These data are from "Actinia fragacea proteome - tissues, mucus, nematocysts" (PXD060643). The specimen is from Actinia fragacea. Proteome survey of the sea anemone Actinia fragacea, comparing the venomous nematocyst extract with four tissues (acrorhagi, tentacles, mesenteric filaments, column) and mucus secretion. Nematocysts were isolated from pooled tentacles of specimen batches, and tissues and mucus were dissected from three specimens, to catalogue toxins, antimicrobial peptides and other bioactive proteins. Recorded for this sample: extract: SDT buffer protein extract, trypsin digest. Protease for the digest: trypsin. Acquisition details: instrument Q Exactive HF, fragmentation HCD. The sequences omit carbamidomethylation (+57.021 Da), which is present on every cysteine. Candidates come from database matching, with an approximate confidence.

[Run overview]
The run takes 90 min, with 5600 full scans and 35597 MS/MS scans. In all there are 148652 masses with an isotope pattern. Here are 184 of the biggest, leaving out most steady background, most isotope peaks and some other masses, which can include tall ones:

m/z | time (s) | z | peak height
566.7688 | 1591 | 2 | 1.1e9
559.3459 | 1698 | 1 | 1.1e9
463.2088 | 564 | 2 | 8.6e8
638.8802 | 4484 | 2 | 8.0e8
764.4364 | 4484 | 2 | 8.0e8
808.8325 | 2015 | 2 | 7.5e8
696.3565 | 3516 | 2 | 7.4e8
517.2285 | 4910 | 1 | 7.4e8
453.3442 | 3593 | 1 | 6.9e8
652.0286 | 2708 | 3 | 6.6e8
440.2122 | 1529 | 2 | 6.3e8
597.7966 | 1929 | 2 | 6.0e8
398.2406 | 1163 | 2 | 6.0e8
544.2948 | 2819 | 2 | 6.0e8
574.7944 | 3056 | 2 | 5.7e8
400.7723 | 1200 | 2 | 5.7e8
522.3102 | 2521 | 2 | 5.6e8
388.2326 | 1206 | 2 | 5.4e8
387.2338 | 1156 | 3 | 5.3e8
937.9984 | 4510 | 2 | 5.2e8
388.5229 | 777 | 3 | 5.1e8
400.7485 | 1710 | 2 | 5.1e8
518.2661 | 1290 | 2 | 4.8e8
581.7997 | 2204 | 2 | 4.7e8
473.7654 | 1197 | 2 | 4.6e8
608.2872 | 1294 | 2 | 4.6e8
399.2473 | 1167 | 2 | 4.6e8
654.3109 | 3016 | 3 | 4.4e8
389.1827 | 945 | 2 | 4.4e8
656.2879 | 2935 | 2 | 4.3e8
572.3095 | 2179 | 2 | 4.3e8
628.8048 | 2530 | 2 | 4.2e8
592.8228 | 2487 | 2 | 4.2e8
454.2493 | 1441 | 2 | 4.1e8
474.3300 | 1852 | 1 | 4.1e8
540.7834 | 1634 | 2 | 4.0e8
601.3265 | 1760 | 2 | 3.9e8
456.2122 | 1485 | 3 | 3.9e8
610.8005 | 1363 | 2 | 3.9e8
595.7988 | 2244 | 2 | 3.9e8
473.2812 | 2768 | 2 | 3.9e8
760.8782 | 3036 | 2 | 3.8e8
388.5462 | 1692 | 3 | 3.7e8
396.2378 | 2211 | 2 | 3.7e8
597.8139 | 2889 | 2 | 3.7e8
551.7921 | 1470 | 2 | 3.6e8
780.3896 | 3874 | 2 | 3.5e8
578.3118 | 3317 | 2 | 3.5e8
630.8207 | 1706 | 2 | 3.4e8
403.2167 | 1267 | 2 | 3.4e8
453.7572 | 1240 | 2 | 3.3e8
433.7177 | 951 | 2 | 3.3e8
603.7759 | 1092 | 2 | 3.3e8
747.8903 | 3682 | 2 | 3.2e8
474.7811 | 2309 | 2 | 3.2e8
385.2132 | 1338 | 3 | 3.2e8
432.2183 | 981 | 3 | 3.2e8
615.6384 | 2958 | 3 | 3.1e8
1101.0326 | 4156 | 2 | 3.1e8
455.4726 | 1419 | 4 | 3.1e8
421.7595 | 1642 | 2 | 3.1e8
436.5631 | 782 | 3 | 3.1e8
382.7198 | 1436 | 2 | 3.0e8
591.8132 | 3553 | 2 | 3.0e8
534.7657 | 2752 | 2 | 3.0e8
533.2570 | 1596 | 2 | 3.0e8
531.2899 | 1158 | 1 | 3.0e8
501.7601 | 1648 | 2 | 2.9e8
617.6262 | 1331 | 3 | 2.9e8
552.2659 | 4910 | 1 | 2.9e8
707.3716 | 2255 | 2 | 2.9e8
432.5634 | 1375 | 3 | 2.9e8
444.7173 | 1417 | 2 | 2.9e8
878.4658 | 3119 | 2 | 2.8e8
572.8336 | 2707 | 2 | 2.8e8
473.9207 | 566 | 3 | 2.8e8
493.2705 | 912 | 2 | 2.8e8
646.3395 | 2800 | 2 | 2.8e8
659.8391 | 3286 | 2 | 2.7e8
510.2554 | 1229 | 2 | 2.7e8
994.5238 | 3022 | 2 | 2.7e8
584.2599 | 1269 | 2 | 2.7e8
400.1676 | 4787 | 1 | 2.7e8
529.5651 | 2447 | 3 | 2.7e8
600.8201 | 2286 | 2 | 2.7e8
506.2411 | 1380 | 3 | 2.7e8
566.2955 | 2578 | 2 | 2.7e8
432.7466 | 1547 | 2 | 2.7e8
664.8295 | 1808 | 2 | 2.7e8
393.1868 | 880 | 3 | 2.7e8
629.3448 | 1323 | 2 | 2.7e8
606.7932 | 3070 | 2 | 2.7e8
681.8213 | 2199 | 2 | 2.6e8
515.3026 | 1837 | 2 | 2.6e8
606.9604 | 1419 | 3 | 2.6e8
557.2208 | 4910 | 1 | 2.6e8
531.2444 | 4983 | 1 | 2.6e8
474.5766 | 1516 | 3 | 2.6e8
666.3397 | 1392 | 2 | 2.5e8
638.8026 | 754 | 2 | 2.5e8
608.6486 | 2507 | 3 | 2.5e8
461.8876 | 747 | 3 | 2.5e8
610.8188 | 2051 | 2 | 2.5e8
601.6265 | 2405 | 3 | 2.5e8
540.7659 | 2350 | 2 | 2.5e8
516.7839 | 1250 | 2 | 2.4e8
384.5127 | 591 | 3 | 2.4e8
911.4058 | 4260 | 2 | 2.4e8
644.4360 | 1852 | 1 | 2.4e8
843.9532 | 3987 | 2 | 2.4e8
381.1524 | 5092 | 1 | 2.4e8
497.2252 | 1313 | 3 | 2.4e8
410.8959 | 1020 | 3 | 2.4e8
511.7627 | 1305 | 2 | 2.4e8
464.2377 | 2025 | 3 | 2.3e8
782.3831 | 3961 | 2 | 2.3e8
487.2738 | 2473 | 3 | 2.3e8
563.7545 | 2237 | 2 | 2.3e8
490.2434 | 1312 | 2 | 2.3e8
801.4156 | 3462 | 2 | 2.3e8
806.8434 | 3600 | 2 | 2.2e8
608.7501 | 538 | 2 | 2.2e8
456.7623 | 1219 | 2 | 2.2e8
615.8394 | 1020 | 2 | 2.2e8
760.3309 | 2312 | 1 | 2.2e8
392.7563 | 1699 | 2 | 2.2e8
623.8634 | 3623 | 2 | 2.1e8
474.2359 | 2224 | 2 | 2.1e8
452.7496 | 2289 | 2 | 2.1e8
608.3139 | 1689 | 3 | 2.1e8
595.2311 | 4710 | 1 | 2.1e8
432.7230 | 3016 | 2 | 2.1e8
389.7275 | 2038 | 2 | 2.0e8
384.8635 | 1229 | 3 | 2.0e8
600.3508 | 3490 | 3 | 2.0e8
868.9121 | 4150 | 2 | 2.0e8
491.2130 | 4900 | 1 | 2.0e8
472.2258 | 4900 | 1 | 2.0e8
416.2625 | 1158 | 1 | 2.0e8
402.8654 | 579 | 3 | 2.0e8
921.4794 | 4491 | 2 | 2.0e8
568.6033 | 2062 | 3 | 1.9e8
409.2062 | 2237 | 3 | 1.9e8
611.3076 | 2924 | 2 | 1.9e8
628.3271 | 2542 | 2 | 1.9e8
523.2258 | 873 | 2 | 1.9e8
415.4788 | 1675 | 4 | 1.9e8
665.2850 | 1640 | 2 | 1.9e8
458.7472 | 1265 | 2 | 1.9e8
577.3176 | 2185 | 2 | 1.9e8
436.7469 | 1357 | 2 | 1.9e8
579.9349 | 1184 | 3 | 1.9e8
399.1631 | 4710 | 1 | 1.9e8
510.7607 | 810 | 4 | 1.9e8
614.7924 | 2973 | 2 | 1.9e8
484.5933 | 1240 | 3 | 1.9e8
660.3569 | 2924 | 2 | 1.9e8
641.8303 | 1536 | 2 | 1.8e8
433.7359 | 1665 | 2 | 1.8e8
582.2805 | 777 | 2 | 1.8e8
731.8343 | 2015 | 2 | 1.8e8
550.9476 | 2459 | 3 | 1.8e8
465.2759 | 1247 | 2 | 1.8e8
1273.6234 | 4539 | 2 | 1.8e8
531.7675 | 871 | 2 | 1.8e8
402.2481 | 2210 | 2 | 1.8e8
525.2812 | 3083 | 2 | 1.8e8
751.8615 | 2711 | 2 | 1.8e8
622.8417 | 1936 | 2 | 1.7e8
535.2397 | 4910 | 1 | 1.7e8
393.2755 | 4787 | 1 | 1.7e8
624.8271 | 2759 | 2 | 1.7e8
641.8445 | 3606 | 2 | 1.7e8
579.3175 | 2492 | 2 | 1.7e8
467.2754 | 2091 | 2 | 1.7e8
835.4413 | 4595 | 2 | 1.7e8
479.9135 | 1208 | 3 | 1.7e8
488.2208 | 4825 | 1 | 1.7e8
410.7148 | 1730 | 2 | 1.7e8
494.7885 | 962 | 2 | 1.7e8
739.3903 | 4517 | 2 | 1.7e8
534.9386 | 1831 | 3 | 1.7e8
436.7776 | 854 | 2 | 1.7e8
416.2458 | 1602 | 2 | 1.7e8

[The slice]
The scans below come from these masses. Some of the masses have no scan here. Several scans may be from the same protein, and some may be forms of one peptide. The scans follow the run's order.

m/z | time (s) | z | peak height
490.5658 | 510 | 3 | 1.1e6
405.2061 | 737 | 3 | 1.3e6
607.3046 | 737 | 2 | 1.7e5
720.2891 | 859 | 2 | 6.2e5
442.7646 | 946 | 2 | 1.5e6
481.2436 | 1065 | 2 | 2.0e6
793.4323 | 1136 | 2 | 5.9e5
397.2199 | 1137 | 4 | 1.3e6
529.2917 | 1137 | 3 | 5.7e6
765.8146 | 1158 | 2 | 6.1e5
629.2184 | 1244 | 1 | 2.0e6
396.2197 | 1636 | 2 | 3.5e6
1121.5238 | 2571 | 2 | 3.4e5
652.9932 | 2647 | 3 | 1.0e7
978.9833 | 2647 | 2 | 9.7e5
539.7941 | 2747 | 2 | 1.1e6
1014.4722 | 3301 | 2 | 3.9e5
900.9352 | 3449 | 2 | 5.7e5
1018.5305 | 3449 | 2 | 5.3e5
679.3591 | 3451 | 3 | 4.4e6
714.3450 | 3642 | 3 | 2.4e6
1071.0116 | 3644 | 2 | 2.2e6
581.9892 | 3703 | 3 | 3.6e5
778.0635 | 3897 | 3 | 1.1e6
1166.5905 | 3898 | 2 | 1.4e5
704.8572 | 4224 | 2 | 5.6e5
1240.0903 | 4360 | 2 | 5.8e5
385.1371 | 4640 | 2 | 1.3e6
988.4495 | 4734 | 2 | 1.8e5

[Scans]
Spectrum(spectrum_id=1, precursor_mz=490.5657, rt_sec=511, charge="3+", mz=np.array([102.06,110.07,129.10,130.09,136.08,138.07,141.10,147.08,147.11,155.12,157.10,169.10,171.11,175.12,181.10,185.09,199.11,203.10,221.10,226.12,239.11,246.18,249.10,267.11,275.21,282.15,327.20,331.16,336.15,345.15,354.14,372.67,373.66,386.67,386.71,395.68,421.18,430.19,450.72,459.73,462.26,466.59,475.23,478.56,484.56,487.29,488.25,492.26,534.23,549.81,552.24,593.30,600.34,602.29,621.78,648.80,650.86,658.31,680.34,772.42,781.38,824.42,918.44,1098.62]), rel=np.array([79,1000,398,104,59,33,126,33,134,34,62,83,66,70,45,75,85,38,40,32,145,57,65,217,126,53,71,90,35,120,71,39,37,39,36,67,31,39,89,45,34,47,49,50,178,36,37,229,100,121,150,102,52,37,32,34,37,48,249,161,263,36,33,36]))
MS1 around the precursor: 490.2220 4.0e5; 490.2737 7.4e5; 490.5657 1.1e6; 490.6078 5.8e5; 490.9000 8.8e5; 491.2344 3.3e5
Peak assignments:
- 102.06: immonium E
- 110.07: immonium H
- 136.08: immonium Y
- 157.10: internal-SP-CO
- 171.11: internal-PT-CO
- 175.12: y1
- 181.10: internal-PT-H2O
- 185.09: internal-SP
- 199.11: internal-PT
- 239.11: a2
- 249.10: b2-H2O
- 267.11: b2
- 336.15: b6-H2O^2
- 345.15: b6^2
- 354.14: b3
- 386.67: b7-H2O^2
- 395.68: b7^2
- 430.19: b8-H2O^2
- 450.72: y8-H2O^2
- 459.73: y8^2
- 475.23: y4-NH3
- 484.56: precursor-H2O^3
- 492.26: y4
- 534.23: b5-H2O
- 552.24: b5
- 593.30: y5
- 602.29: y11^2
- 658.31: y12-NH3^2
- 680.34: y6
- 781.38: y7
- 918.44: y8
Rank 1: HESPTHTSTPYGR (0.99)
From: Alpha-sarcoglycan-like (LOC116308595, A0A6P8JB19, Actinia tenebrosa)

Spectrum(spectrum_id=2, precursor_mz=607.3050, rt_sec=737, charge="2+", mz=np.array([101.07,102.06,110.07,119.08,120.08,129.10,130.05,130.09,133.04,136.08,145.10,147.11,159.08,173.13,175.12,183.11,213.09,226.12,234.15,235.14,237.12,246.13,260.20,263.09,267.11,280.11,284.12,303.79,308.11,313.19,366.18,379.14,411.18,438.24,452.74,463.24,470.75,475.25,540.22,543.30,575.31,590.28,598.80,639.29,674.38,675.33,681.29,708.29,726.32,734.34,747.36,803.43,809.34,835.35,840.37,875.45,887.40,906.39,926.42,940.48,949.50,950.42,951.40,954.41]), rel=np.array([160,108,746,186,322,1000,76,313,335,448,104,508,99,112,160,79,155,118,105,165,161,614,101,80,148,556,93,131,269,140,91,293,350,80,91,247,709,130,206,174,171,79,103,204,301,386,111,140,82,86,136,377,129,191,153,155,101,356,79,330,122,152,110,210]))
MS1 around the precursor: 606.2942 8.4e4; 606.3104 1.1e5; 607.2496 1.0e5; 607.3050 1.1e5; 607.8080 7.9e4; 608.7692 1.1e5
Peak assignments:
- 102.06: immonium E
- 110.07: immonium H
- 129.10: y1-H2O
- 130.09: y1-NH3
- 133.04: a1
- 147.11: y1
- 246.13: a2
- 260.20: y2
- 267.11: internal-HE
- 366.18: internal-HEV
- 411.18: b3
- 470.75: y8^2
- 540.22: b4
- 575.31: y5
- 598.80: precursor-NH3^2
- 639.29: b5
- 674.38: y6
- 726.32: b6
- 803.43: y7
- 840.37: b7
- 926.42: a8
- 940.48: y8
- 954.41: b8
Rank 1: CIHEVSNNIK (0.99)
From: Protein MIX23 (LOC116289922, A0A6P8HCC2, Actinia tenebrosa)

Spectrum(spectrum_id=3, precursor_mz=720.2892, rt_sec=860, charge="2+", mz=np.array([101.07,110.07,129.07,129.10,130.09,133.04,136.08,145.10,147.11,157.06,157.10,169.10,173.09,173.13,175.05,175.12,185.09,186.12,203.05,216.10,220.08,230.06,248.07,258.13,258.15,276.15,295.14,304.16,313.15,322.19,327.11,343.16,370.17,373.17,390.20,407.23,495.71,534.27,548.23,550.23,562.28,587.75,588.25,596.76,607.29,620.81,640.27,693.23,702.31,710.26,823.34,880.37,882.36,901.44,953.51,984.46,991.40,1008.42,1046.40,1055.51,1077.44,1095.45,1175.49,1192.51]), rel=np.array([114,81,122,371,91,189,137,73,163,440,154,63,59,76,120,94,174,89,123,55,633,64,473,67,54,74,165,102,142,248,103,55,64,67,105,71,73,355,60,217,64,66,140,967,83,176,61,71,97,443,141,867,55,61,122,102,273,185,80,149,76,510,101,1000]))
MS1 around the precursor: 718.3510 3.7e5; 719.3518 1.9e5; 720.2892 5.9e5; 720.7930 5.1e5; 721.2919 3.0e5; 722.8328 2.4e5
Peak assignments:
- 101.07: immonium Q
- 129.10: y1-H2O
- 130.09: y1-NH3
- 133.04: a1
- 147.11: y1
- 157.10: internal-SP-CO
- 185.09: internal-SP
- 216.10: internal-SQ
- 220.08: a2
- 230.06: b2-H2O
- 248.07: b2
- 258.15: y2-H2O
- 276.15: y2
- 295.14: internal-PSQ-H2O
- 313.15: internal-PSQ
- 327.11: b3-H2O
- 370.17: internal-PSQG
- 373.17: y3-NH3
- 390.20: y3
- 495.71: y8-H2O^2
- 548.23: y9^2
- 550.23: y4
- 587.75: y10-H2O^2
- 588.25: y10-NH3^2
- 596.76: y10^2
- 640.27: y11^2
- 693.23: y5-NH3
- 710.26: y5
- 823.34: y6
- 880.37: y7
- 991.40: y8-NH3
- 1008.42: y8
- 1077.44: y9-H2O
- 1095.45: y9
- 1175.49: y10-NH3
- 1192.51: y10
Rank 1: CSPSQGLCCNEK (0.99)
From: ADAM10 endopeptidase (LOC116308772, A0A6P8J5X0, Actinia tenebrosa)

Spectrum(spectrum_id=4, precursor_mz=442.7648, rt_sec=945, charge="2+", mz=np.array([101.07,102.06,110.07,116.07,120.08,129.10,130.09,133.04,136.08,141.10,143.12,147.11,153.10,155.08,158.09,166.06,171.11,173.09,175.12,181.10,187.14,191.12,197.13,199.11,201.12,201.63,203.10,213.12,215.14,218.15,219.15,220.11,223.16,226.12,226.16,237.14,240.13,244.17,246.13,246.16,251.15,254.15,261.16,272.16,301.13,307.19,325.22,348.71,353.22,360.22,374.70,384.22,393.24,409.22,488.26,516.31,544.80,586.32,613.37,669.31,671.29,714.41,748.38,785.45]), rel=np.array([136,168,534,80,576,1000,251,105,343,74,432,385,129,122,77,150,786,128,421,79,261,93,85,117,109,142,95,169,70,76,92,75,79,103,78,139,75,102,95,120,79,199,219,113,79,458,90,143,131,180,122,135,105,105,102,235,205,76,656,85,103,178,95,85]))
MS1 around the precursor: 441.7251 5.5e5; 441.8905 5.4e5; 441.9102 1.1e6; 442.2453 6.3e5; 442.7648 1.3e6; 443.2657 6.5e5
Peak assignments:
- 129.10: y1-H2O
- 130.09: y1-NH3
- 143.12: a2
- 147.11: y1
- 153.10: b2-H2O
- 171.11: b2
- 244.17: a3
- 254.15: b3-H2O
- 261.16: y2
- 272.16: b3
- 307.19: y6^2
- 348.71: y7-H2O^2
- 353.22: internal-PGVV
- 360.22: y3
- 384.22: y8-H2O^2
- 516.31: y5
- 613.37: y6
- 714.41: y7
- 785.45: y8
Rank 1: VATPGVVNK (0.99)
From: Paired box protein Pax-5-like isoform X1 (LOC116291861, A0A6P8HQJ1, Actinia tenebrosa)

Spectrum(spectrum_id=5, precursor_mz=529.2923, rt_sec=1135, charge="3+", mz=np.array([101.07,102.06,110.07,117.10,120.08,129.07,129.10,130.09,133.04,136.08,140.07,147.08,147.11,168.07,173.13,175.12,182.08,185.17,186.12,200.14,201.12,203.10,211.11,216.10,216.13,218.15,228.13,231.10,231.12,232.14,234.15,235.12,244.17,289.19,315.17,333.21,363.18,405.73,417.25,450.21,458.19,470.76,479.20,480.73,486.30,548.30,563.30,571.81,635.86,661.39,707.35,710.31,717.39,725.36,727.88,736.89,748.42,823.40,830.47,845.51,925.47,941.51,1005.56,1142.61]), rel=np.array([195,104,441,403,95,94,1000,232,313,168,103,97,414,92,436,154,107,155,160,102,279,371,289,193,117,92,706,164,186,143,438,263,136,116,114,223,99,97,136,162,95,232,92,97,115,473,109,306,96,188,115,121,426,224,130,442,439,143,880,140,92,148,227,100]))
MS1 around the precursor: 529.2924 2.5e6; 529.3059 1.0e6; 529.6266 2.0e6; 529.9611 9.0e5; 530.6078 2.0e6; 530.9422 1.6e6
Peak assignments:
- 101.07: immonium Q
- 110.07: immonium H
- 129.10: y1-H2O
- 130.09: y1-NH3
- 147.11: y1
- 173.13: a2
- 201.12: b2
- 216.13: y2-H2O
- 234.15: y2
- 315.17: internal-SQV
- 333.21: y3
- 363.18: b7^2
- 548.30: y5
- 563.30: b11^2
- 571.81: y11^2
- 635.86: y12^2
- 661.39: y6
- 707.35: b7-H2O
- 725.36: b7
- 727.88: y14-H2O^2
- 736.89: y14^2
- 748.42: y7
- 925.47: b9
- 1005.56: y10
- 1142.61: y11
Rank 1: LSDKHGSLSLSQVSK (0.99)
From: Gelsolin-like protein 1 (LOC116300248, A0A6P8IA26, Actinia tenebrosa)

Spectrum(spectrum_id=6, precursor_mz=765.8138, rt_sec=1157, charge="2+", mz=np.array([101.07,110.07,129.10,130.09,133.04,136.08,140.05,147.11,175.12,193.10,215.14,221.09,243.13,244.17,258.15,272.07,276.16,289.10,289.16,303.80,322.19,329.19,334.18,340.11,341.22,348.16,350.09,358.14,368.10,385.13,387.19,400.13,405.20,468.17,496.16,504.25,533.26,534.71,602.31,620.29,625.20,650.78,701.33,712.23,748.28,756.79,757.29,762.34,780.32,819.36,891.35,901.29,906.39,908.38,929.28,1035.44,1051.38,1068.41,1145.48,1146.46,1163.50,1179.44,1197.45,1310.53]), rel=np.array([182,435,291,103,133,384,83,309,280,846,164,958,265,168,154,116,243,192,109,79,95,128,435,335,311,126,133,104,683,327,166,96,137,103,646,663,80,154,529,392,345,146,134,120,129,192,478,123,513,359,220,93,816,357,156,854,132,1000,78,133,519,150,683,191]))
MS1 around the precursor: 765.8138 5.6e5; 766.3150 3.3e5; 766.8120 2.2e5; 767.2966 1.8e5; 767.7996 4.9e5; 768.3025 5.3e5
Peak assignments:
- 101.07: immonium Q
- 129.10: y1-H2O
- 130.09: y1-NH3
- 133.04: immonium C(cam)
- 136.08: immonium Y
- 147.11: y1
- 193.10: a2
- 215.14: internal-LE-CO
- 221.09: b2
- 243.13: internal-LE
- 258.15: y2-H2O
- 276.16: y2
- 289.10: internal-CQ
- 334.18: b3
- 387.19: y3-H2O
- 405.20: y3
- 533.26: y4
- 534.71: y8^2
- 620.29: y5
- 780.32: y6
- 891.35: y7-NH3
- 908.38: y7
- 1051.38: y8-NH3
- 1068.41: y8
- 1179.44: y9-H2O
- 1197.45: y9
- 1310.53: y10
Rank 1: GYLECQCSQEEK (0.99)
From: ADAM10 endopeptidase (LOC116308772, A0A6P8J5X0, Actinia tenebrosa)

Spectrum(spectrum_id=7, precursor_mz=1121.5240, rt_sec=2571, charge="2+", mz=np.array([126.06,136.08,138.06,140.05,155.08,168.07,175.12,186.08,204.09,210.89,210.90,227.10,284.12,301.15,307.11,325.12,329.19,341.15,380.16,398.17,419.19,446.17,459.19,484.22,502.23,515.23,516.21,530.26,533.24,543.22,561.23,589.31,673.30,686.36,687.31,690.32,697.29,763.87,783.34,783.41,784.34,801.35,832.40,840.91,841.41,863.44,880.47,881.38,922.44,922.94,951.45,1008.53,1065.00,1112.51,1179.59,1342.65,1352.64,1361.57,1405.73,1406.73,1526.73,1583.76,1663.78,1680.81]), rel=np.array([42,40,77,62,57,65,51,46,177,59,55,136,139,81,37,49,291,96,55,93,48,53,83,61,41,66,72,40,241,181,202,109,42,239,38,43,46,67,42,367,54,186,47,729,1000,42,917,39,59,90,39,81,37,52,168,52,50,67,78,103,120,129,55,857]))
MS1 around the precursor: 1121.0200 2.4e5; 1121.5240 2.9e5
Peak assignments:
- 136.08: immonium Y
- 155.08: internal-GP
- 175.12: y1
- 227.10: internal-PE
- 284.12: internal-GPE
- 329.19: y3
- 341.15: b4
- 380.16: b5-H2O
- 398.17: b5
- 502.23: internal-PGPSY
- 533.24: a6
- 543.22: b6-H2O
- 561.23: b6
- 589.31: y5
- 686.36: y6
- 697.29: b8-H2O
- 763.87: y14^2
- 783.41: y7
- 832.40: y16-NH3^2
- 840.91: y16^2
- 841.41: y16^2 13C
- 863.44: y8-NH3
- 880.47: y8
- 881.38: b10-H2O
- 922.44: y17^2
- 922.94: y17^2 13C
- 1008.53: y9
- 1112.51: precursor-NH3^2
- 1179.59: y11
- 1342.65: y12
- 1361.57: b14
- 1526.73: y14
- 1583.76: y15
- 1663.78: y16-NH3
- 1680.81: y16
Rank 1: GGPEGYPGPSYGNQPPPPYPGR selected as M+1 (0.99)
From: ADAM10 endopeptidase (LOC116308772, A0A6P8J5X0, Actinia tenebrosa)

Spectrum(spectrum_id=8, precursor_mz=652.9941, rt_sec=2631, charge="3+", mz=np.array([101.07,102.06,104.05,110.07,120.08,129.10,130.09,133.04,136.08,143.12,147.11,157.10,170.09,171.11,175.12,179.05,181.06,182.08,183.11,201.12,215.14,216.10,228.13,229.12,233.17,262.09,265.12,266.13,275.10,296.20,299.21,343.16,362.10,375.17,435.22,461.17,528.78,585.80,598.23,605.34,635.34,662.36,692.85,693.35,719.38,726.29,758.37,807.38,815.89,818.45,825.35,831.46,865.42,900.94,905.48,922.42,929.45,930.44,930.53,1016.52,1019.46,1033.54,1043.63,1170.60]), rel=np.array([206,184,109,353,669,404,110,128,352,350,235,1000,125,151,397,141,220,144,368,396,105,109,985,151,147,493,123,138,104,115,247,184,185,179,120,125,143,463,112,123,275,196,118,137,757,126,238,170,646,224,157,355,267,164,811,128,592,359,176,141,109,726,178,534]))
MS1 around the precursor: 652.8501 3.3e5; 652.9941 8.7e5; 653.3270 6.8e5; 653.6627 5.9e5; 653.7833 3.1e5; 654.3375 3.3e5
Peak assignments:
- 101.07: immonium Q
- 104.05: immonium M
- 110.07: immonium H
- 129.10: a2
- 136.08: immonium Y
- 143.12: internal-AV-CO
- 157.10: b2
- 171.11: internal-AV
- 175.12: y1
- 216.10: internal-QS
- 228.13: b3
- 266.13: internal-HQ
- 343.16: internal-GAVD
- 362.10: internal-DMD
- 461.17: internal-VDMD
- 585.80: y11^2
- 605.34: y5
- 635.34: y12^2
- 662.36: y6
- 692.85: y13^2
- 693.35: y13^2 13C
- 719.38: y7
- 758.37: y14^2
- 807.38: y15-NH3^2
- 815.89: y15^2
- 818.45: y8
- 865.42: y16^2
- 900.94: y17^2
- 905.48: y9
- 929.45: y18^2
- 1016.52: y10-NH3
- 1033.54: y10
- 1170.60: y11
Rank 1: VGAVDMDVHQSVGGPYGIR (0.99)
From: protein disulfide-isomerase (LOC116298807, A0A6P8I3T1, Actinia tenebrosa)

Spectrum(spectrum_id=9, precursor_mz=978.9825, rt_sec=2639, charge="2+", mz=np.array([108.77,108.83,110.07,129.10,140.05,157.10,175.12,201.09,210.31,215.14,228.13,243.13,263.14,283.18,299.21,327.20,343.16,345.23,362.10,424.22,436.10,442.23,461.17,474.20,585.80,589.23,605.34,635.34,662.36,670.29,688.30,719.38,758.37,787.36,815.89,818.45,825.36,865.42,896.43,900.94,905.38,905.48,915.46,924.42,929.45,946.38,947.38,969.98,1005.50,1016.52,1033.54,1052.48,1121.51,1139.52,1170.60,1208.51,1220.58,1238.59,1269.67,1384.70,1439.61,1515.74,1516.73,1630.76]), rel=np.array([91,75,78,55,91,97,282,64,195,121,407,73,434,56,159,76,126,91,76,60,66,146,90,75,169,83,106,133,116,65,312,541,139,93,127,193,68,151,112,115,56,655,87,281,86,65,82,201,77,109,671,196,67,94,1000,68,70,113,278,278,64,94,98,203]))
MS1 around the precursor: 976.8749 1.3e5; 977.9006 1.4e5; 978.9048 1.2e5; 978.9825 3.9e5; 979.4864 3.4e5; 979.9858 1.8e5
The same neutral mass as scan 8, at another charge and at about the same time. Shared peaks include scan 8's y11, y11^2, y12^2, y14^2, y15^2, y16^2, y17^2 and y18^2.
Peak assignments:
- 110.07: immonium H
- 129.10: a2
- 157.10: b2
- 175.12: y1
- 228.13: b3
- 299.21: a4
- 327.20: b4
- 343.16: internal-GAVD
- 345.23: y3
- 362.10: internal-DMD
- 424.22: b5-H2O
- 442.23: b5
- 461.17: internal-VDMD
- 585.80: y11^2
- 605.34: y5
- 635.34: y12^2
- 662.36: y6
- 670.29: b7-H2O
- 688.30: b7
- 719.38: y7
- 758.37: y14^2
- 787.36: b8
- 815.89: y15^2
- 818.45: y8
- 865.42: y16^2
- 896.43: a9
- 900.94: y17^2
- 905.48: y9
- 924.42: b9
- 929.45: y18^2
- 969.98: precursor-H2O^2
- 1016.52: y10-NH3
- 1033.54: y10
- 1052.48: b10
- 1121.51: b11-H2O
- 1139.52: b11
- 1170.60: y11
- 1220.58: b12-H2O
- 1238.59: b12
- 1269.67: y12
- 1384.70: y13
- 1515.74: y14
- 1516.73: y14 13C
- 1630.76: y15
Rank 1: VGAVDMDVHQSVGGPYGIR (0.99)
From: protein disulfide-isomerase (LOC116298807, A0A6P8I3T1, Actinia tenebrosa)

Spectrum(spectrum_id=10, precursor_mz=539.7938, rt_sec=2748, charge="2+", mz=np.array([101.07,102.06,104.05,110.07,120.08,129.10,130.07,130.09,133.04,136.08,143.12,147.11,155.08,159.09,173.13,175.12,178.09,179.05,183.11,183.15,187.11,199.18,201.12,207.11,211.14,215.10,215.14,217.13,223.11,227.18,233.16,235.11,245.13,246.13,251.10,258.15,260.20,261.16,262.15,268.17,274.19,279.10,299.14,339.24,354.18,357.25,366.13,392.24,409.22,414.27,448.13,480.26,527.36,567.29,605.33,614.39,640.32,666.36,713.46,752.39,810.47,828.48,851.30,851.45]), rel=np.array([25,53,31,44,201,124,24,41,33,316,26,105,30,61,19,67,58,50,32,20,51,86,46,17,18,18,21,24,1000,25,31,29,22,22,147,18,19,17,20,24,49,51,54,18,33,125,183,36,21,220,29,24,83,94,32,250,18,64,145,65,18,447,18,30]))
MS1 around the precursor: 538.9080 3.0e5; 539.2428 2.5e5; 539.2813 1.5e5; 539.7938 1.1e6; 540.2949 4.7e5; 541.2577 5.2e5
Peak assignments: nothing assigned
Rank 1: unknown

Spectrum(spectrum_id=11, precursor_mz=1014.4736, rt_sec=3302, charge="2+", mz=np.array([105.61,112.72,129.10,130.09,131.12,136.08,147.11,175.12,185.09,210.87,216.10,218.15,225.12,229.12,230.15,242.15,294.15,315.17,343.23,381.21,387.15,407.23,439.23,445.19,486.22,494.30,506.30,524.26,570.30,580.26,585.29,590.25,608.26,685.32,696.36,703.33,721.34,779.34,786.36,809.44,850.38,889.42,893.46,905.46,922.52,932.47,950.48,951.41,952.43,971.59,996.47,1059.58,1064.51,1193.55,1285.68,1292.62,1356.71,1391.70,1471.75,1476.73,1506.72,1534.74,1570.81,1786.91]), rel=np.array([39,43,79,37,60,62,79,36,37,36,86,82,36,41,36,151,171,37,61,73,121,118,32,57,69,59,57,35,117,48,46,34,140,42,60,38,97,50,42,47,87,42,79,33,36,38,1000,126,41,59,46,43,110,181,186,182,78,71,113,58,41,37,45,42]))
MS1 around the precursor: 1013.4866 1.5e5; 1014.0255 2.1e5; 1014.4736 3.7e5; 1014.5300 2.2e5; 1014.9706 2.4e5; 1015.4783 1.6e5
Peak assignments:
- 136.08: immonium Y
- 175.12: y1
- 696.36: y12^2
- 779.34: y6
- 850.38: y7
- 889.42: y16^2
- 1064.51: y9
- 1193.55: y10
- 1292.62: y11
- 1391.70: y12
- 1506.72: y13
Rank 1: YSPSSDVVELTANNFNDR (0.99)
From: protein disulfide-isomerase (LOC116298807, A0A6P8I3T1, Actinia tenebrosa)

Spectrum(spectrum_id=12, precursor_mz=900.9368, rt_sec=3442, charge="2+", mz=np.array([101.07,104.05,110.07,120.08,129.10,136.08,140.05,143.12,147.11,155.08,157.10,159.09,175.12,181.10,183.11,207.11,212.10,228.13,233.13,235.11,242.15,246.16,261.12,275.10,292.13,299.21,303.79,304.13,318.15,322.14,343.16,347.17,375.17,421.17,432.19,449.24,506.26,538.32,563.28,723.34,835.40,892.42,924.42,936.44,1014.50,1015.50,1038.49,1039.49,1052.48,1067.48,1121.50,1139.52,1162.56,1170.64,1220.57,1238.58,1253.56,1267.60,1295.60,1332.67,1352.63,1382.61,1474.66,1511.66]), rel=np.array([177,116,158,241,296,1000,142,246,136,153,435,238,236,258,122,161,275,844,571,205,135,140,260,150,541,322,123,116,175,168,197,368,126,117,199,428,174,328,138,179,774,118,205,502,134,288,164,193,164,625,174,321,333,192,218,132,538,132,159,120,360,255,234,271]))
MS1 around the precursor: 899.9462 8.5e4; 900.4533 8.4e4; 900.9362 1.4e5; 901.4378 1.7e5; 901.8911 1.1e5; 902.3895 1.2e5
Against scan 9, the neutral mass is about 156.09 Da lighter. The peaks in common include that scan's b2, b3, b9, b10, b11 and b12. Shifted by that mass: that scan's y5 to 449.24 (y4 here), y6 to 506.26 (y5 here), y7 to 563.28 (y6 here), y11 to 1014.50 (y10 here), y15 to 1474.66 (y14 here).
Peak assignments:
- 101.07: immonium Q
- 104.05: immonium M
- 110.07: immonium H
- 129.10: a2
- 136.08: immonium Y
- 157.10: b2
- 212.10: internal-GGP
- 228.13: b3
- 318.15: internal-GPY
- 343.16: internal-GAVD
- 375.17: internal-GGPY
- 449.24: y4
- 506.26: y5
- 563.28: y6
- 835.40: b17^2
- 892.42: precursor-NH3^2
- 924.42: b9
- 1014.50: y10
- 1052.48: b10
- 1121.50: b11-H2O
- 1139.52: b11
- 1220.57: b12-H2O
- 1238.58: b12
- 1267.60: a13
- 1295.60: b13
- 1352.63: b14
- 1474.66: y14
Rank 1: VGAVDMDVHQSVGGPYGI (0.99)
From: protein disulfide-isomerase (LOC116298807, A0A6P8I3T1, Actinia tenebrosa)

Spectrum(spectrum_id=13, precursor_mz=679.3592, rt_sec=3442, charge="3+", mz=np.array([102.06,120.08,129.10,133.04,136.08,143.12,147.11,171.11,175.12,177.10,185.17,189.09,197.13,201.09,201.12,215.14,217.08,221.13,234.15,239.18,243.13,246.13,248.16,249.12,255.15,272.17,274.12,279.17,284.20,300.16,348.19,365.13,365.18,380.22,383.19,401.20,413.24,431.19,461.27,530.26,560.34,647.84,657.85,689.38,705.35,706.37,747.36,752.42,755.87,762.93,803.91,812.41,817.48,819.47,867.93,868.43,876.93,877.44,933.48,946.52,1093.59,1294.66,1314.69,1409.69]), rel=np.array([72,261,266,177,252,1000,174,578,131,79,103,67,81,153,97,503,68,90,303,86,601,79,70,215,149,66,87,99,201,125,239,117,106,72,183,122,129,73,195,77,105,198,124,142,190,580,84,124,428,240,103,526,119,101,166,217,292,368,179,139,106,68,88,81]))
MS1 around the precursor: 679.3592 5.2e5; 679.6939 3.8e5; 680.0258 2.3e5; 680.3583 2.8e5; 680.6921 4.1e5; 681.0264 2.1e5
Peak assignments:
- 102.06: immonium E
- 120.08: immonium F
- 129.10: y1-H2O
- 143.12: a2
- 147.11: y1
- 171.11: b2
- 189.09: internal-TD-CO
- 197.13: internal-LT-H2O
- 215.14: internal-LT
- 217.08: internal-TD
- 234.15: y2
- 243.13: internal-IE
- 284.20: b3
- 348.19: y3
- 413.24: b4
- 461.27: y4
- 560.34: y5
- 647.84: y11^2
- 689.38: y6
- 705.35: y12^2
- 747.36: y13-NH3^2
- 755.87: y13^2
- 803.91: y14-NH3^2
- 812.41: y14^2
- 817.48: y7
- 867.93: y15-H2O^2
- 868.43: y15-NH3^2
- 876.93: y15^2
- 877.44: y15^2 13C
- 933.48: y16^2
- 946.52: y8
- 1093.59: y9
- 1294.66: y11
- 1409.69: y12
Rank 1: AVIELTDSNFEKEVLNSK (0.99)
From: protein disulfide-isomerase (LOC116298807, A0A6P8I3T1, Actinia tenebrosa)

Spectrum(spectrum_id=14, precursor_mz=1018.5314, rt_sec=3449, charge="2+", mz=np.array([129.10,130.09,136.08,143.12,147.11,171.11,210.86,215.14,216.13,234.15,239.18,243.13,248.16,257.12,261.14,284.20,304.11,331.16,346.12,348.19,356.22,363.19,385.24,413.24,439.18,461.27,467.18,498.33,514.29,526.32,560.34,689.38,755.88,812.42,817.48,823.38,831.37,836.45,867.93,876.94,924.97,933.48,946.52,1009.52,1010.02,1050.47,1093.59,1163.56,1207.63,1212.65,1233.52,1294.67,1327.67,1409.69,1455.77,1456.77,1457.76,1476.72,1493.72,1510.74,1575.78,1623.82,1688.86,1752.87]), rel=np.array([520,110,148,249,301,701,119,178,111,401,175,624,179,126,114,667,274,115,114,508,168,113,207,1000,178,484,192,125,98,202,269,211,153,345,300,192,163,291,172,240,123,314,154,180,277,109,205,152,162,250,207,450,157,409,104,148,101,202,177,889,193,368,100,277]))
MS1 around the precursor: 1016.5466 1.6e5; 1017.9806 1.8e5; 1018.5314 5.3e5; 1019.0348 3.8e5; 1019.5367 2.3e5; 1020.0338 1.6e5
The same neutral mass as scan 13, in a different charge state and at about the same time. The peaks in common include scan 13's y8, y9, y11, y12, y13^2, y14^2, y15^2 and y16^2.
Peak assignments:
- 129.10: y1-H2O
- 130.09: y1-NH3
- 143.12: a2
- 147.11: y1
- 171.11: b2
- 215.14: internal-LT
- 216.13: y2-H2O
- 234.15: y2
- 243.13: internal-IE
- 284.20: b3
- 304.11: internal-TDS
- 331.16: y3-NH3
- 348.19: y3
- 356.22: internal-IEL
- 385.24: a4
- 413.24: b4
- 461.27: y4
- 498.33: a5
- 526.32: b5
- 560.34: y5
- 689.38: y6
- 755.88: y13^2
- 812.42: y14^2
- 817.48: y7
- 867.93: y15-H2O^2
- 876.94: y15^2
- 924.97: y16-NH3^2
- 933.48: y16^2
- 946.52: y8
- 1009.52: precursor-H2O^2
- 1010.02: precursor-NH3^2
- 1093.59: y9
- 1207.63: y10
- 1294.67: y11
- 1409.69: y12
- 1476.72: b13
- 1493.72: y13-NH3
- 1510.74: y13
- 1575.78: b14
- 1623.82: y14
- 1688.86: b15
- 1752.87: y15
Rank 1: AVIELTDSNFEKEVLNSK (0.99)
From: protein disulfide-isomerase (LOC116298807, A0A6P8I3T1, Actinia tenebrosa)

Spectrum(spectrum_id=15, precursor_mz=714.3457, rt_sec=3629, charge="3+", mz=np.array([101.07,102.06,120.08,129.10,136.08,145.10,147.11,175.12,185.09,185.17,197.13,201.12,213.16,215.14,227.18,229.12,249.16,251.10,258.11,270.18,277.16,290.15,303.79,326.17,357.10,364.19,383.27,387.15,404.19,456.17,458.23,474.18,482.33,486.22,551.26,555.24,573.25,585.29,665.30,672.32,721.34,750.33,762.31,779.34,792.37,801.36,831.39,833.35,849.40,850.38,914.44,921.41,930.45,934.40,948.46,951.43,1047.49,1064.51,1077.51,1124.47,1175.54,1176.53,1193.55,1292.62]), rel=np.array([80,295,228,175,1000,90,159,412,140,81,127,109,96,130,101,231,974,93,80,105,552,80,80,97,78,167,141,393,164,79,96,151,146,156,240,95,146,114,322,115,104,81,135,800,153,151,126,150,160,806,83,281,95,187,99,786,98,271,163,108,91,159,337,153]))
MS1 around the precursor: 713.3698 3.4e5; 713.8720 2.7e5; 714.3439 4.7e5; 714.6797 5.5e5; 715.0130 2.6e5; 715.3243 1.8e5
Compared with scan 11, this peptide measures about 113.08 Da heavier. Recurring here: that scan's y1, y6, y7, y9, y10 and y11.
Peak assignments:
- 102.06: immonium E
- 120.08: immonium F
- 136.08: immonium Y
- 175.12: y1
- 185.09: internal-SP
- 197.13: internal-LT-H2O
- 201.12: internal-VE-CO
- 215.14: internal-LT
- 229.12: internal-VE
- 249.16: a2
- 251.10: internal-YS
- 277.16: b2
- 290.15: y2
- 364.19: b3
- 387.15: internal-PSSD
- 404.19: y3
- 486.22: internal-PSSDV
- 551.26: y4
- 585.29: internal-PSSDVV
- 665.30: y5
- 750.33: b7
- 762.31: y6-NH3
- 779.34: y6
- 831.39: b8-H2O
- 833.35: y7-NH3
- 849.40: b8
- 850.38: y7
- 930.45: b9-H2O
- 934.40: y8-NH3
- 948.46: b9
- 951.43: y8
- 1047.49: y9-NH3
- 1064.51: y9
- 1077.51: b10
- 1175.54: y10-H2O
- 1176.53: y10-NH3
- 1193.55: y10
- 1292.62: y11
Rank 1: LYSPSSDVVELTANNFNDR (0.99)
From: protein disulfide-isomerase (LOC116298807, A0A6P8I3T1, Actinia tenebrosa)

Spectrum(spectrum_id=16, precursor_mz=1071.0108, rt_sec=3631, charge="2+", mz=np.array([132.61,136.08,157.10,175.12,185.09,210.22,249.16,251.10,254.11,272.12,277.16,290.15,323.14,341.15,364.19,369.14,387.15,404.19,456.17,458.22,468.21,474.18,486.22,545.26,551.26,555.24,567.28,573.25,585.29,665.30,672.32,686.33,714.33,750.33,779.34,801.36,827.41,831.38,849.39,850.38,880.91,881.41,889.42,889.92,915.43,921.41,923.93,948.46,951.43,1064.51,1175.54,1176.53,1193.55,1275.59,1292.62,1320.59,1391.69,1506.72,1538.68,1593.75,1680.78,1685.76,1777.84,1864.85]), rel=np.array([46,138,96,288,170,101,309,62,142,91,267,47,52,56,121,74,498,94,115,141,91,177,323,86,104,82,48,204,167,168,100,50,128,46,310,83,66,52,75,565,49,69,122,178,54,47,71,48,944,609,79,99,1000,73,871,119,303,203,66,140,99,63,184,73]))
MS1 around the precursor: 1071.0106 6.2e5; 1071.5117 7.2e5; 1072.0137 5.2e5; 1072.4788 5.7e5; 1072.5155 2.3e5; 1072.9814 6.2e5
The same neutral mass as scan 15, in a different charge state and at about the same time. Shared peaks include that scan's y4, y5, y6, y7, y8, y9, y10 and y11.
Peak assignments:
- 136.08: immonium Y
- 157.10: internal-SP-CO
- 175.12: y1
- 185.09: internal-SP
- 249.16: a2
- 251.10: internal-YS
- 254.11: internal-SPS-H2O
- 272.12: internal-SPS
- 277.16: b2
- 290.15: y2
- 364.19: b3
- 387.15: internal-PSSD
- 404.19: y3
- 486.22: internal-PSSDV
- 551.26: y4
- 585.29: internal-PSSDVV
- 665.30: y5
- 750.33: b7
- 779.34: y6
- 831.38: b8-H2O
- 849.39: b8
- 850.38: y7
- 880.91: y16-NH3^2
- 881.41: y16-NH3^2 13C
- 889.42: y16^2
- 889.92: y16^2 13C
- 923.93: y17-H2O^2
- 948.46: b9
- 951.43: y8
- 1064.51: y9
- 1175.54: y10-H2O
- 1176.53: y10-NH3
- 1193.55: y10
- 1275.59: y11-NH3
- 1292.62: y11
- 1391.69: y12
- 1506.72: y13
- 1593.75: y14
- 1680.78: y15
- 1777.84: y16
- 1864.85: y17
Rank 1: LYSPSSDVVELTANNFNDR (0.99)
From: protein disulfide-isomerase (LOC116298807, A0A6P8I3T1, Actinia tenebrosa)

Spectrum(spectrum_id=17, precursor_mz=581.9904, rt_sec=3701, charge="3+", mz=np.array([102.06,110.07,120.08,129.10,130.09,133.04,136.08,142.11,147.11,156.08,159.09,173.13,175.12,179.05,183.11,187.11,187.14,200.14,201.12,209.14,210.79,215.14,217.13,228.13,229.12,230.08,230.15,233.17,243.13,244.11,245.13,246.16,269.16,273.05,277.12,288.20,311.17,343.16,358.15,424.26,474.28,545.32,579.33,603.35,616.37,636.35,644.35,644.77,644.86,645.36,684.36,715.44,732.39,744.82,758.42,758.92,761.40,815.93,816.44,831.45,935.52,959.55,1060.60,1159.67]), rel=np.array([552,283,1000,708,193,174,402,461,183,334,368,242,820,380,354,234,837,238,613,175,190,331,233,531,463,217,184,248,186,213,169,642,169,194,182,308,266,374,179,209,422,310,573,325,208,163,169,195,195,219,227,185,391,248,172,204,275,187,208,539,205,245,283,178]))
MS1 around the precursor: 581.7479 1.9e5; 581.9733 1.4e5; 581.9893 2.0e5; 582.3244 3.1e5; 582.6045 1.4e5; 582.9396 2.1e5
Peak assignments:
- 102.06: immonium E
- 175.12: y1
- 201.12: a2
- 229.12: b2
- 343.16: b3
- 603.35: y5
- 644.86: y11^2
- 645.36: y11^2 13C
- 684.36: b6
- 732.39: y6
- 758.42: y13^2
- 758.92: y13^2 13C
- 815.93: y14^2
- 816.44: y14^2 13C
- 831.45: y7
- 959.55: y8
- 1060.60: y9
- 1159.67: y10
Rank 1: LDNIEVTKVESLLDR (0.99)
From: Alpha-sarcoglycan-like (LOC116308595, A0A6P8JB19, Actinia tenebrosa)

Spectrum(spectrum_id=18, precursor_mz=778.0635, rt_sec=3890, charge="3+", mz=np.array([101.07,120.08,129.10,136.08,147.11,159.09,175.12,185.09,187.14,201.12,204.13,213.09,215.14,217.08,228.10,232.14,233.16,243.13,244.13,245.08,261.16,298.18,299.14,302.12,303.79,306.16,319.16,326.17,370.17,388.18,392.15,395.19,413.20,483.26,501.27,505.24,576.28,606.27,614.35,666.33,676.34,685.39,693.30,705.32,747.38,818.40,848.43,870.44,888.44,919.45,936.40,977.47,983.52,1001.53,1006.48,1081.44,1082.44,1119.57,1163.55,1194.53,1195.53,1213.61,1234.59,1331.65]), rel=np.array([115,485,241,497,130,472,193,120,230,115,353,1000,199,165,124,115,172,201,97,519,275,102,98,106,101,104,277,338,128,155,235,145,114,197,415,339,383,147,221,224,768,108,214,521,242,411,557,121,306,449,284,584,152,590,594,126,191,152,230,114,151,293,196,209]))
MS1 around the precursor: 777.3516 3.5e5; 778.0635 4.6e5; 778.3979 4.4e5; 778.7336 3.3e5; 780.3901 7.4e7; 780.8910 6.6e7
Peak assignments:
- 129.10: y1-H2O
- 147.11: y1
- 159.09: immonium W
- 185.09: internal-PD-CO
- 187.14: internal-TI-CO
- 201.12: internal-SL
- 204.13: y2
- 213.09: internal-PD
- 215.14: internal-TI
- 228.10: b3-H2O
- 243.13: internal-IE
- 244.13: internal-TAA
- 298.18: internal-SLP
- 299.14: b4-H2O
- 319.16: y3
- 326.17: internal-LPD
- 370.17: b5-H2O
- 388.18: b5
- 413.20: internal-DSLP
- 483.26: b6-H2O
- 501.27: b6
- 505.24: y4
- 576.28: y5
- 666.33: y12^2
- 705.32: y6
- 818.40: y7
- 870.44: b10-H2O
- 888.44: b10
- 919.45: y8
- 983.52: b11-H2O
- 1001.53: b11
- 1006.48: y9
- 1119.57: y10
- 1213.61: b13
- 1234.59: y11
- 1331.65: y12
Rank 1: GSTAALKGDSLPDLSTIEAWDGK (0.99)
From: protein disulfide-isomerase (LOC116298807, A0A6P8I3T1, Actinia tenebrosa)

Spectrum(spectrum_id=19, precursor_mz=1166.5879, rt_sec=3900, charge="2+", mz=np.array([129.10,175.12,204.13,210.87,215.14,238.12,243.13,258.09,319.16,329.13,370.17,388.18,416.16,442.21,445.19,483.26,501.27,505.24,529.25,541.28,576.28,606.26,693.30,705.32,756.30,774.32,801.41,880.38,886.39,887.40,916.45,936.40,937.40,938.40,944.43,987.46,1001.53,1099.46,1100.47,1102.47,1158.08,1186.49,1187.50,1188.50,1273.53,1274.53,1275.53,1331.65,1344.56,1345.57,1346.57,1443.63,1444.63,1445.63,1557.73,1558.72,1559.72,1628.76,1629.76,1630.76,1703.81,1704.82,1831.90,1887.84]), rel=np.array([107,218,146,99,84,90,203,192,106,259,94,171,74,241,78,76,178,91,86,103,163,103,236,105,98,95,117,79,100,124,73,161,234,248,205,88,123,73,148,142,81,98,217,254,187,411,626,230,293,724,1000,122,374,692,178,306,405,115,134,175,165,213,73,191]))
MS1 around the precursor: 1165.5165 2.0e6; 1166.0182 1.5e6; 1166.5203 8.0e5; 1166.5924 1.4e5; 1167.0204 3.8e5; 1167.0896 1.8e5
Same neutral mass as scan 18, in a different charge state and at about the same time. The peaks in common include that scan's b6, b11, y2, y3, y4, y5, y6 and y12.
Peak assignments:
- 129.10: y1-H2O
- 204.13: y2
- 319.16: y3
- 370.17: b5-H2O
- 388.18: b5
- 483.26: b6-H2O
- 501.27: b6
- 505.24: y4
- 541.28: b12-NH3^2
- 576.28: y5
- 705.32: y6
- 801.41: b9
- 916.45: y17^2
- 1001.53: b11
- 1158.08: precursor-NH3^2
- 1331.65: y12
- 1629.76: y15-NH3
- 1630.76: y15-NH3 13C
- 1703.81: y16
- 1704.82: y16 13C
- 1831.90: y17
Rank 1: GSTAALKGDSLPDLSTIEAWDGK (0.90)
From: protein disulfide-isomerase (LOC116298807, A0A6P8I3T1, Actinia tenebrosa)
Likely interfering peptide: LEDSPCALVASSYGWSGNMER (2+, m/z 1165.01): y1 175.12, b2 243.13, b4 445.19, y5 606.26, y6 693.30, b8 886.39, y8 936.40, y9 1099.46, y10 1186.49, y11 1273.53, y12 1344.56, y13 1443.63

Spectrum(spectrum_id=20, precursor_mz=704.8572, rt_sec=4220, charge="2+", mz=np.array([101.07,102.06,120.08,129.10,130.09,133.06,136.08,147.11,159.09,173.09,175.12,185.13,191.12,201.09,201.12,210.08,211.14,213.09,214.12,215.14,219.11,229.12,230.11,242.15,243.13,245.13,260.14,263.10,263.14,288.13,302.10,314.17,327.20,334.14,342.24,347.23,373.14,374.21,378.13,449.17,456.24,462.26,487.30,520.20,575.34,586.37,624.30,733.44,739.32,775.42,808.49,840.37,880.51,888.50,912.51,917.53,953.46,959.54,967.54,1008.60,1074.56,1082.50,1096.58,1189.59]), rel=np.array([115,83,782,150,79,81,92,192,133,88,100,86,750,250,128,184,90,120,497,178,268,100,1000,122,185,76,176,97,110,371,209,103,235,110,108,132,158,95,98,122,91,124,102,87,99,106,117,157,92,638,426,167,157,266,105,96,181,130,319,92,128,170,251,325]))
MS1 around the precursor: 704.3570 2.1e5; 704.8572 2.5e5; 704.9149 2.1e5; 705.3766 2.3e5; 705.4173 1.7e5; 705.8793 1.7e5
Peak assignments:
- 102.06: immonium E
- 120.08: immonium F
- 129.10: y1-H2O
- 130.09: y1-NH3
- 147.11: y1
- 214.12: b2
- 327.20: b3
- 456.24: b4
- 624.30: y5
- 739.32: y6
- 840.37: y7
- 953.46: y8
- 1082.50: y9
Rank 1: [Carbamyl]-AVIELTDSNFEK (0.80)
From: protein disulfide-isomerase (LOC116298807, A0A6P8I3T1, Actinia tenebrosa), if the peptide is right

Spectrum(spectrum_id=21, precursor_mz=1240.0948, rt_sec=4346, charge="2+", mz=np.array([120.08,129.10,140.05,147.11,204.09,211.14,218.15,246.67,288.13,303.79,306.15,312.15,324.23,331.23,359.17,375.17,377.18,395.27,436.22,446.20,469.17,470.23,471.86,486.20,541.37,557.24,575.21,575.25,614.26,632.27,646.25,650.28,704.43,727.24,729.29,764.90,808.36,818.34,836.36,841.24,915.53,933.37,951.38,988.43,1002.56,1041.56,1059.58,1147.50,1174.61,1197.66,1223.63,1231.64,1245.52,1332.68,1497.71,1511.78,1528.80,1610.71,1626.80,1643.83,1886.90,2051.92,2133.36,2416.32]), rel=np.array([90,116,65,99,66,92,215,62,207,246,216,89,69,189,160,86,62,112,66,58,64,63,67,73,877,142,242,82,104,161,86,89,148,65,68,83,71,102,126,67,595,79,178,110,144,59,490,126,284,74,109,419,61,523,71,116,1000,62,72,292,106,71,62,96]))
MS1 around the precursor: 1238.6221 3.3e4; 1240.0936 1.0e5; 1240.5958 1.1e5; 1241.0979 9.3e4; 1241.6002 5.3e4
Peak assignments:
- 120.08: immonium F
- 129.10: y1-H2O
- 147.11: y1
- 211.14: internal-PL
- 218.15: y2
- 288.13: b3-H2O
- 306.15: b3
- 312.15: internal-DPV
- 324.23: internal-PLL
- 331.23: y3
- 359.17: b4-H2O
- 375.17: internal-PNY
- 377.18: b4
- 395.27: internal-PLLA
- 446.20: b5-H2O
- 470.23: internal-PVTGN[Deamidated]
- 541.37: y5
- 575.25: b6-H2O
- 632.27: b7-H2O
- 650.28: b7
- 704.43: y6
- 764.90: y15^2
- 808.36: a8
- 818.34: b8-H2O
- 836.36: b8
- 915.53: y8
- 933.37: b9-H2O
- 951.38: b9
- 1002.56: y9
- 1041.56: y10-H2O
- 1059.58: y10
- 1147.50: b11
- 1174.61: y11
- 1231.64: y12
- 1332.68: y13
- 1511.78: y15-NH3
- 1528.80: y15
- 1626.80: y16-NH3
- 1643.83: y16
Rank 1: GFTASEGWDPVTGN[Deamidated]GSPNYPLLAK (0.99)
From: Tripeptidyl-peptidase 1 (LOC116287345, A0A6P8HB33, Actinia tenebrosa)

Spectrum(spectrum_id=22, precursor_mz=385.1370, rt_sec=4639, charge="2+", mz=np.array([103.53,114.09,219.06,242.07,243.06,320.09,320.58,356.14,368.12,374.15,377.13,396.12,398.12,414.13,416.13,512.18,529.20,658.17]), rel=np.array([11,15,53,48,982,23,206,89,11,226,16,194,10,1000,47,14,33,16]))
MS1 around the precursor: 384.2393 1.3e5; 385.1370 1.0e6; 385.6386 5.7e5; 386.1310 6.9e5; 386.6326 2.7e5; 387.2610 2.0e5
Peak assignments: nothing assigned
Rank 1: unassigned

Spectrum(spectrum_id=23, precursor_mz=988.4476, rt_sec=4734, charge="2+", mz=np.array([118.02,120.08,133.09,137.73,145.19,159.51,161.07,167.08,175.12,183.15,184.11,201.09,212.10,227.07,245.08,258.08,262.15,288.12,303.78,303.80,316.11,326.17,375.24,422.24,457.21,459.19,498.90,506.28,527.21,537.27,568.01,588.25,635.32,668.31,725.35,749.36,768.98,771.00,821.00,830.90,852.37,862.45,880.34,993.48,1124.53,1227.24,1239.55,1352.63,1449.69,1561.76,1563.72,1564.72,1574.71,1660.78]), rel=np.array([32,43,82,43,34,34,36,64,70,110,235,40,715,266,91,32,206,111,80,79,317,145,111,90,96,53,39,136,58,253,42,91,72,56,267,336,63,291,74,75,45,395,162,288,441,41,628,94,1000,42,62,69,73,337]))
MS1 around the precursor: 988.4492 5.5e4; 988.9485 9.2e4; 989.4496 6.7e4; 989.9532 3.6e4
Peak assignments:
- 175.12: y1
- 184.11: internal-PN-CO
- 212.10: internal-PN
- 227.07: b2-H2O
- 245.08: b2
- 262.15: y2
- 288.12: a3
- 316.11: b3
- 326.17: internal-PLD
- 375.24: y3
- 422.24: internal-PNPL
- 457.21: internal-PLDM
- 506.28: y4
- 527.21: b5
- 537.27: internal-PNPLD
- 588.25: internal-PLDMM
- 635.32: y5
- 668.31: y11-NH3^2
- 725.35: y12^2
- 749.36: y6
- 830.90: y14^2
- 852.37: b8
- 862.45: y7
- 993.48: y8
- 1124.53: y9
- 1239.55: y10
- 1352.63: y11
- 1449.69: y12
- 1563.72: y13
- 1564.72: y13 13C
- 1660.78: y14
Rank 1: [Acetyl]-SDAPNPLDMMINEMISR (0.99)
From: Uncharacterized protein LOC116292570 (LOC116292570, A0A6P8HH93, Actinia tenebrosa)

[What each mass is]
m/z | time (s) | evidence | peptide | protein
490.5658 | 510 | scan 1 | HESPTHTSTPYGR | Alpha-sarcoglycan-like (A0A6P8JB19)
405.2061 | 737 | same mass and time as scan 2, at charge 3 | CIHEVSNNIK | Protein MIX23 (A0A6P8HCC2)
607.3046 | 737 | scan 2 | CIHEVSNNIK | Protein MIX23 (A0A6P8HCC2)
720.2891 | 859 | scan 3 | CSPSQGLCCNEK | ADAM10 endopeptidase (A0A6P8J5X0)
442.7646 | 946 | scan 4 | VATPGVVNK | Paired box protein Pax-5-like isoform X1 (A0A6P8HQJ1)
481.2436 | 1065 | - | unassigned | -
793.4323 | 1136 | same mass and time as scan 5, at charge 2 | LSDKHGSLSLSQVSK | Gelsolin-like protein 1 (A0A6P8IA26)
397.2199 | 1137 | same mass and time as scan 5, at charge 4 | LSDKHGSLSLSQVSK | Gelsolin-like protein 1 (A0A6P8IA26)
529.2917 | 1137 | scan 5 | LSDKHGSLSLSQVSK | Gelsolin-like protein 1 (A0A6P8IA26)
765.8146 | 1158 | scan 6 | GYLECQCSQEEK | ADAM10 endopeptidase (A0A6P8J5X0)
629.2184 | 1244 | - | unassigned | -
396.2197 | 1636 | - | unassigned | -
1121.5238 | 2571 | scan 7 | GGPEGYPGPSYGNQPPPPYPGR selected as M+1 | ADAM10 endopeptidase (A0A6P8J5X0)
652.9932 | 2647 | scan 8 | VGAVDMDVHQSVGGPYGIR | protein disulfide-isomerase (A0A6P8I3T1)
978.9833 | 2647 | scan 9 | VGAVDMDVHQSVGGPYGIR | protein disulfide-isomerase (A0A6P8I3T1)
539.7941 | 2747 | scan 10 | unassigned | -
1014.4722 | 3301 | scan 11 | YSPSSDVVELTANNFNDR | protein disulfide-isomerase (A0A6P8I3T1)
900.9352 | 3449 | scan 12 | VGAVDMDVHQSVGGPYGI | protein disulfide-isomerase (A0A6P8I3T1)
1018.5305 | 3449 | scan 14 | AVIELTDSNFEKEVLNSK | protein disulfide-isomerase (A0A6P8I3T1)
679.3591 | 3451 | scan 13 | AVIELTDSNFEKEVLNSK | protein disulfide-isomerase (A0A6P8I3T1)
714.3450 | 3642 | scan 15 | LYSPSSDVVELTANNFNDR | protein disulfide-isomerase (A0A6P8I3T1)
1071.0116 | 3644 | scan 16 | LYSPSSDVVELTANNFNDR | protein disulfide-isomerase (A0A6P8I3T1)
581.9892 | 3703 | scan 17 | LDNIEVTKVESLLDR | Alpha-sarcoglycan-like (A0A6P8JB19)
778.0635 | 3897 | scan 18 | GSTAALKGDSLPDLSTIEAWDGK | protein disulfide-isomerase (A0A6P8I3T1)
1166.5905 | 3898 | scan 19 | GSTAALKGDSLPDLSTIEAWDGK | protein disulfide-isomerase (A0A6P8I3T1)
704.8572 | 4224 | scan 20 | [Carbamyl]-AVIELTDSNFEK (uncertain) | protein disulfide-isomerase (A0A6P8I3T1), if the peptide is right
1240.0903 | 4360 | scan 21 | GFTASEGWDPVTGN[Deamidated]GSPNYPLLAK | Tripeptidyl-peptidase 1 (A0A6P8HB33)
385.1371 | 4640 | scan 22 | unassigned | -
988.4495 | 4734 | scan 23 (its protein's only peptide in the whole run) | [Acetyl]-SDAPNPLDMMINEMISR | Uncharacterized protein LOC116292570 (A0A6P8HH93) (rests on one peptide)

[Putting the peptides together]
- Scans 1 and 17: 2 peptides of Alpha-sarcoglycan-like (LOC116308595, A0A6P8JB19, Actinia tenebrosa). These scans cover residues 156-170 and 353-365 of its 405 residues.
- Scans 3, 6 and 7: 3 peptides of ADAM10 endopeptidase (LOC116308772, A0A6P8J5X0, Actinia tenebrosa). These scans cover residues 502-513, 578-589 and 731-752 of its 760 residues.
- Scans 8, 9, 11, 12, 13, 14, 15, 16, 18 and 19: 6 peptides of protein disulfide-isomerase (LOC116298807, A0A6P8I3T1, Actinia tenebrosa). These scans cover residues 19-37, 77-95, 158-175 and 390-412 of its 439 residues. Scan 20 may belong here too.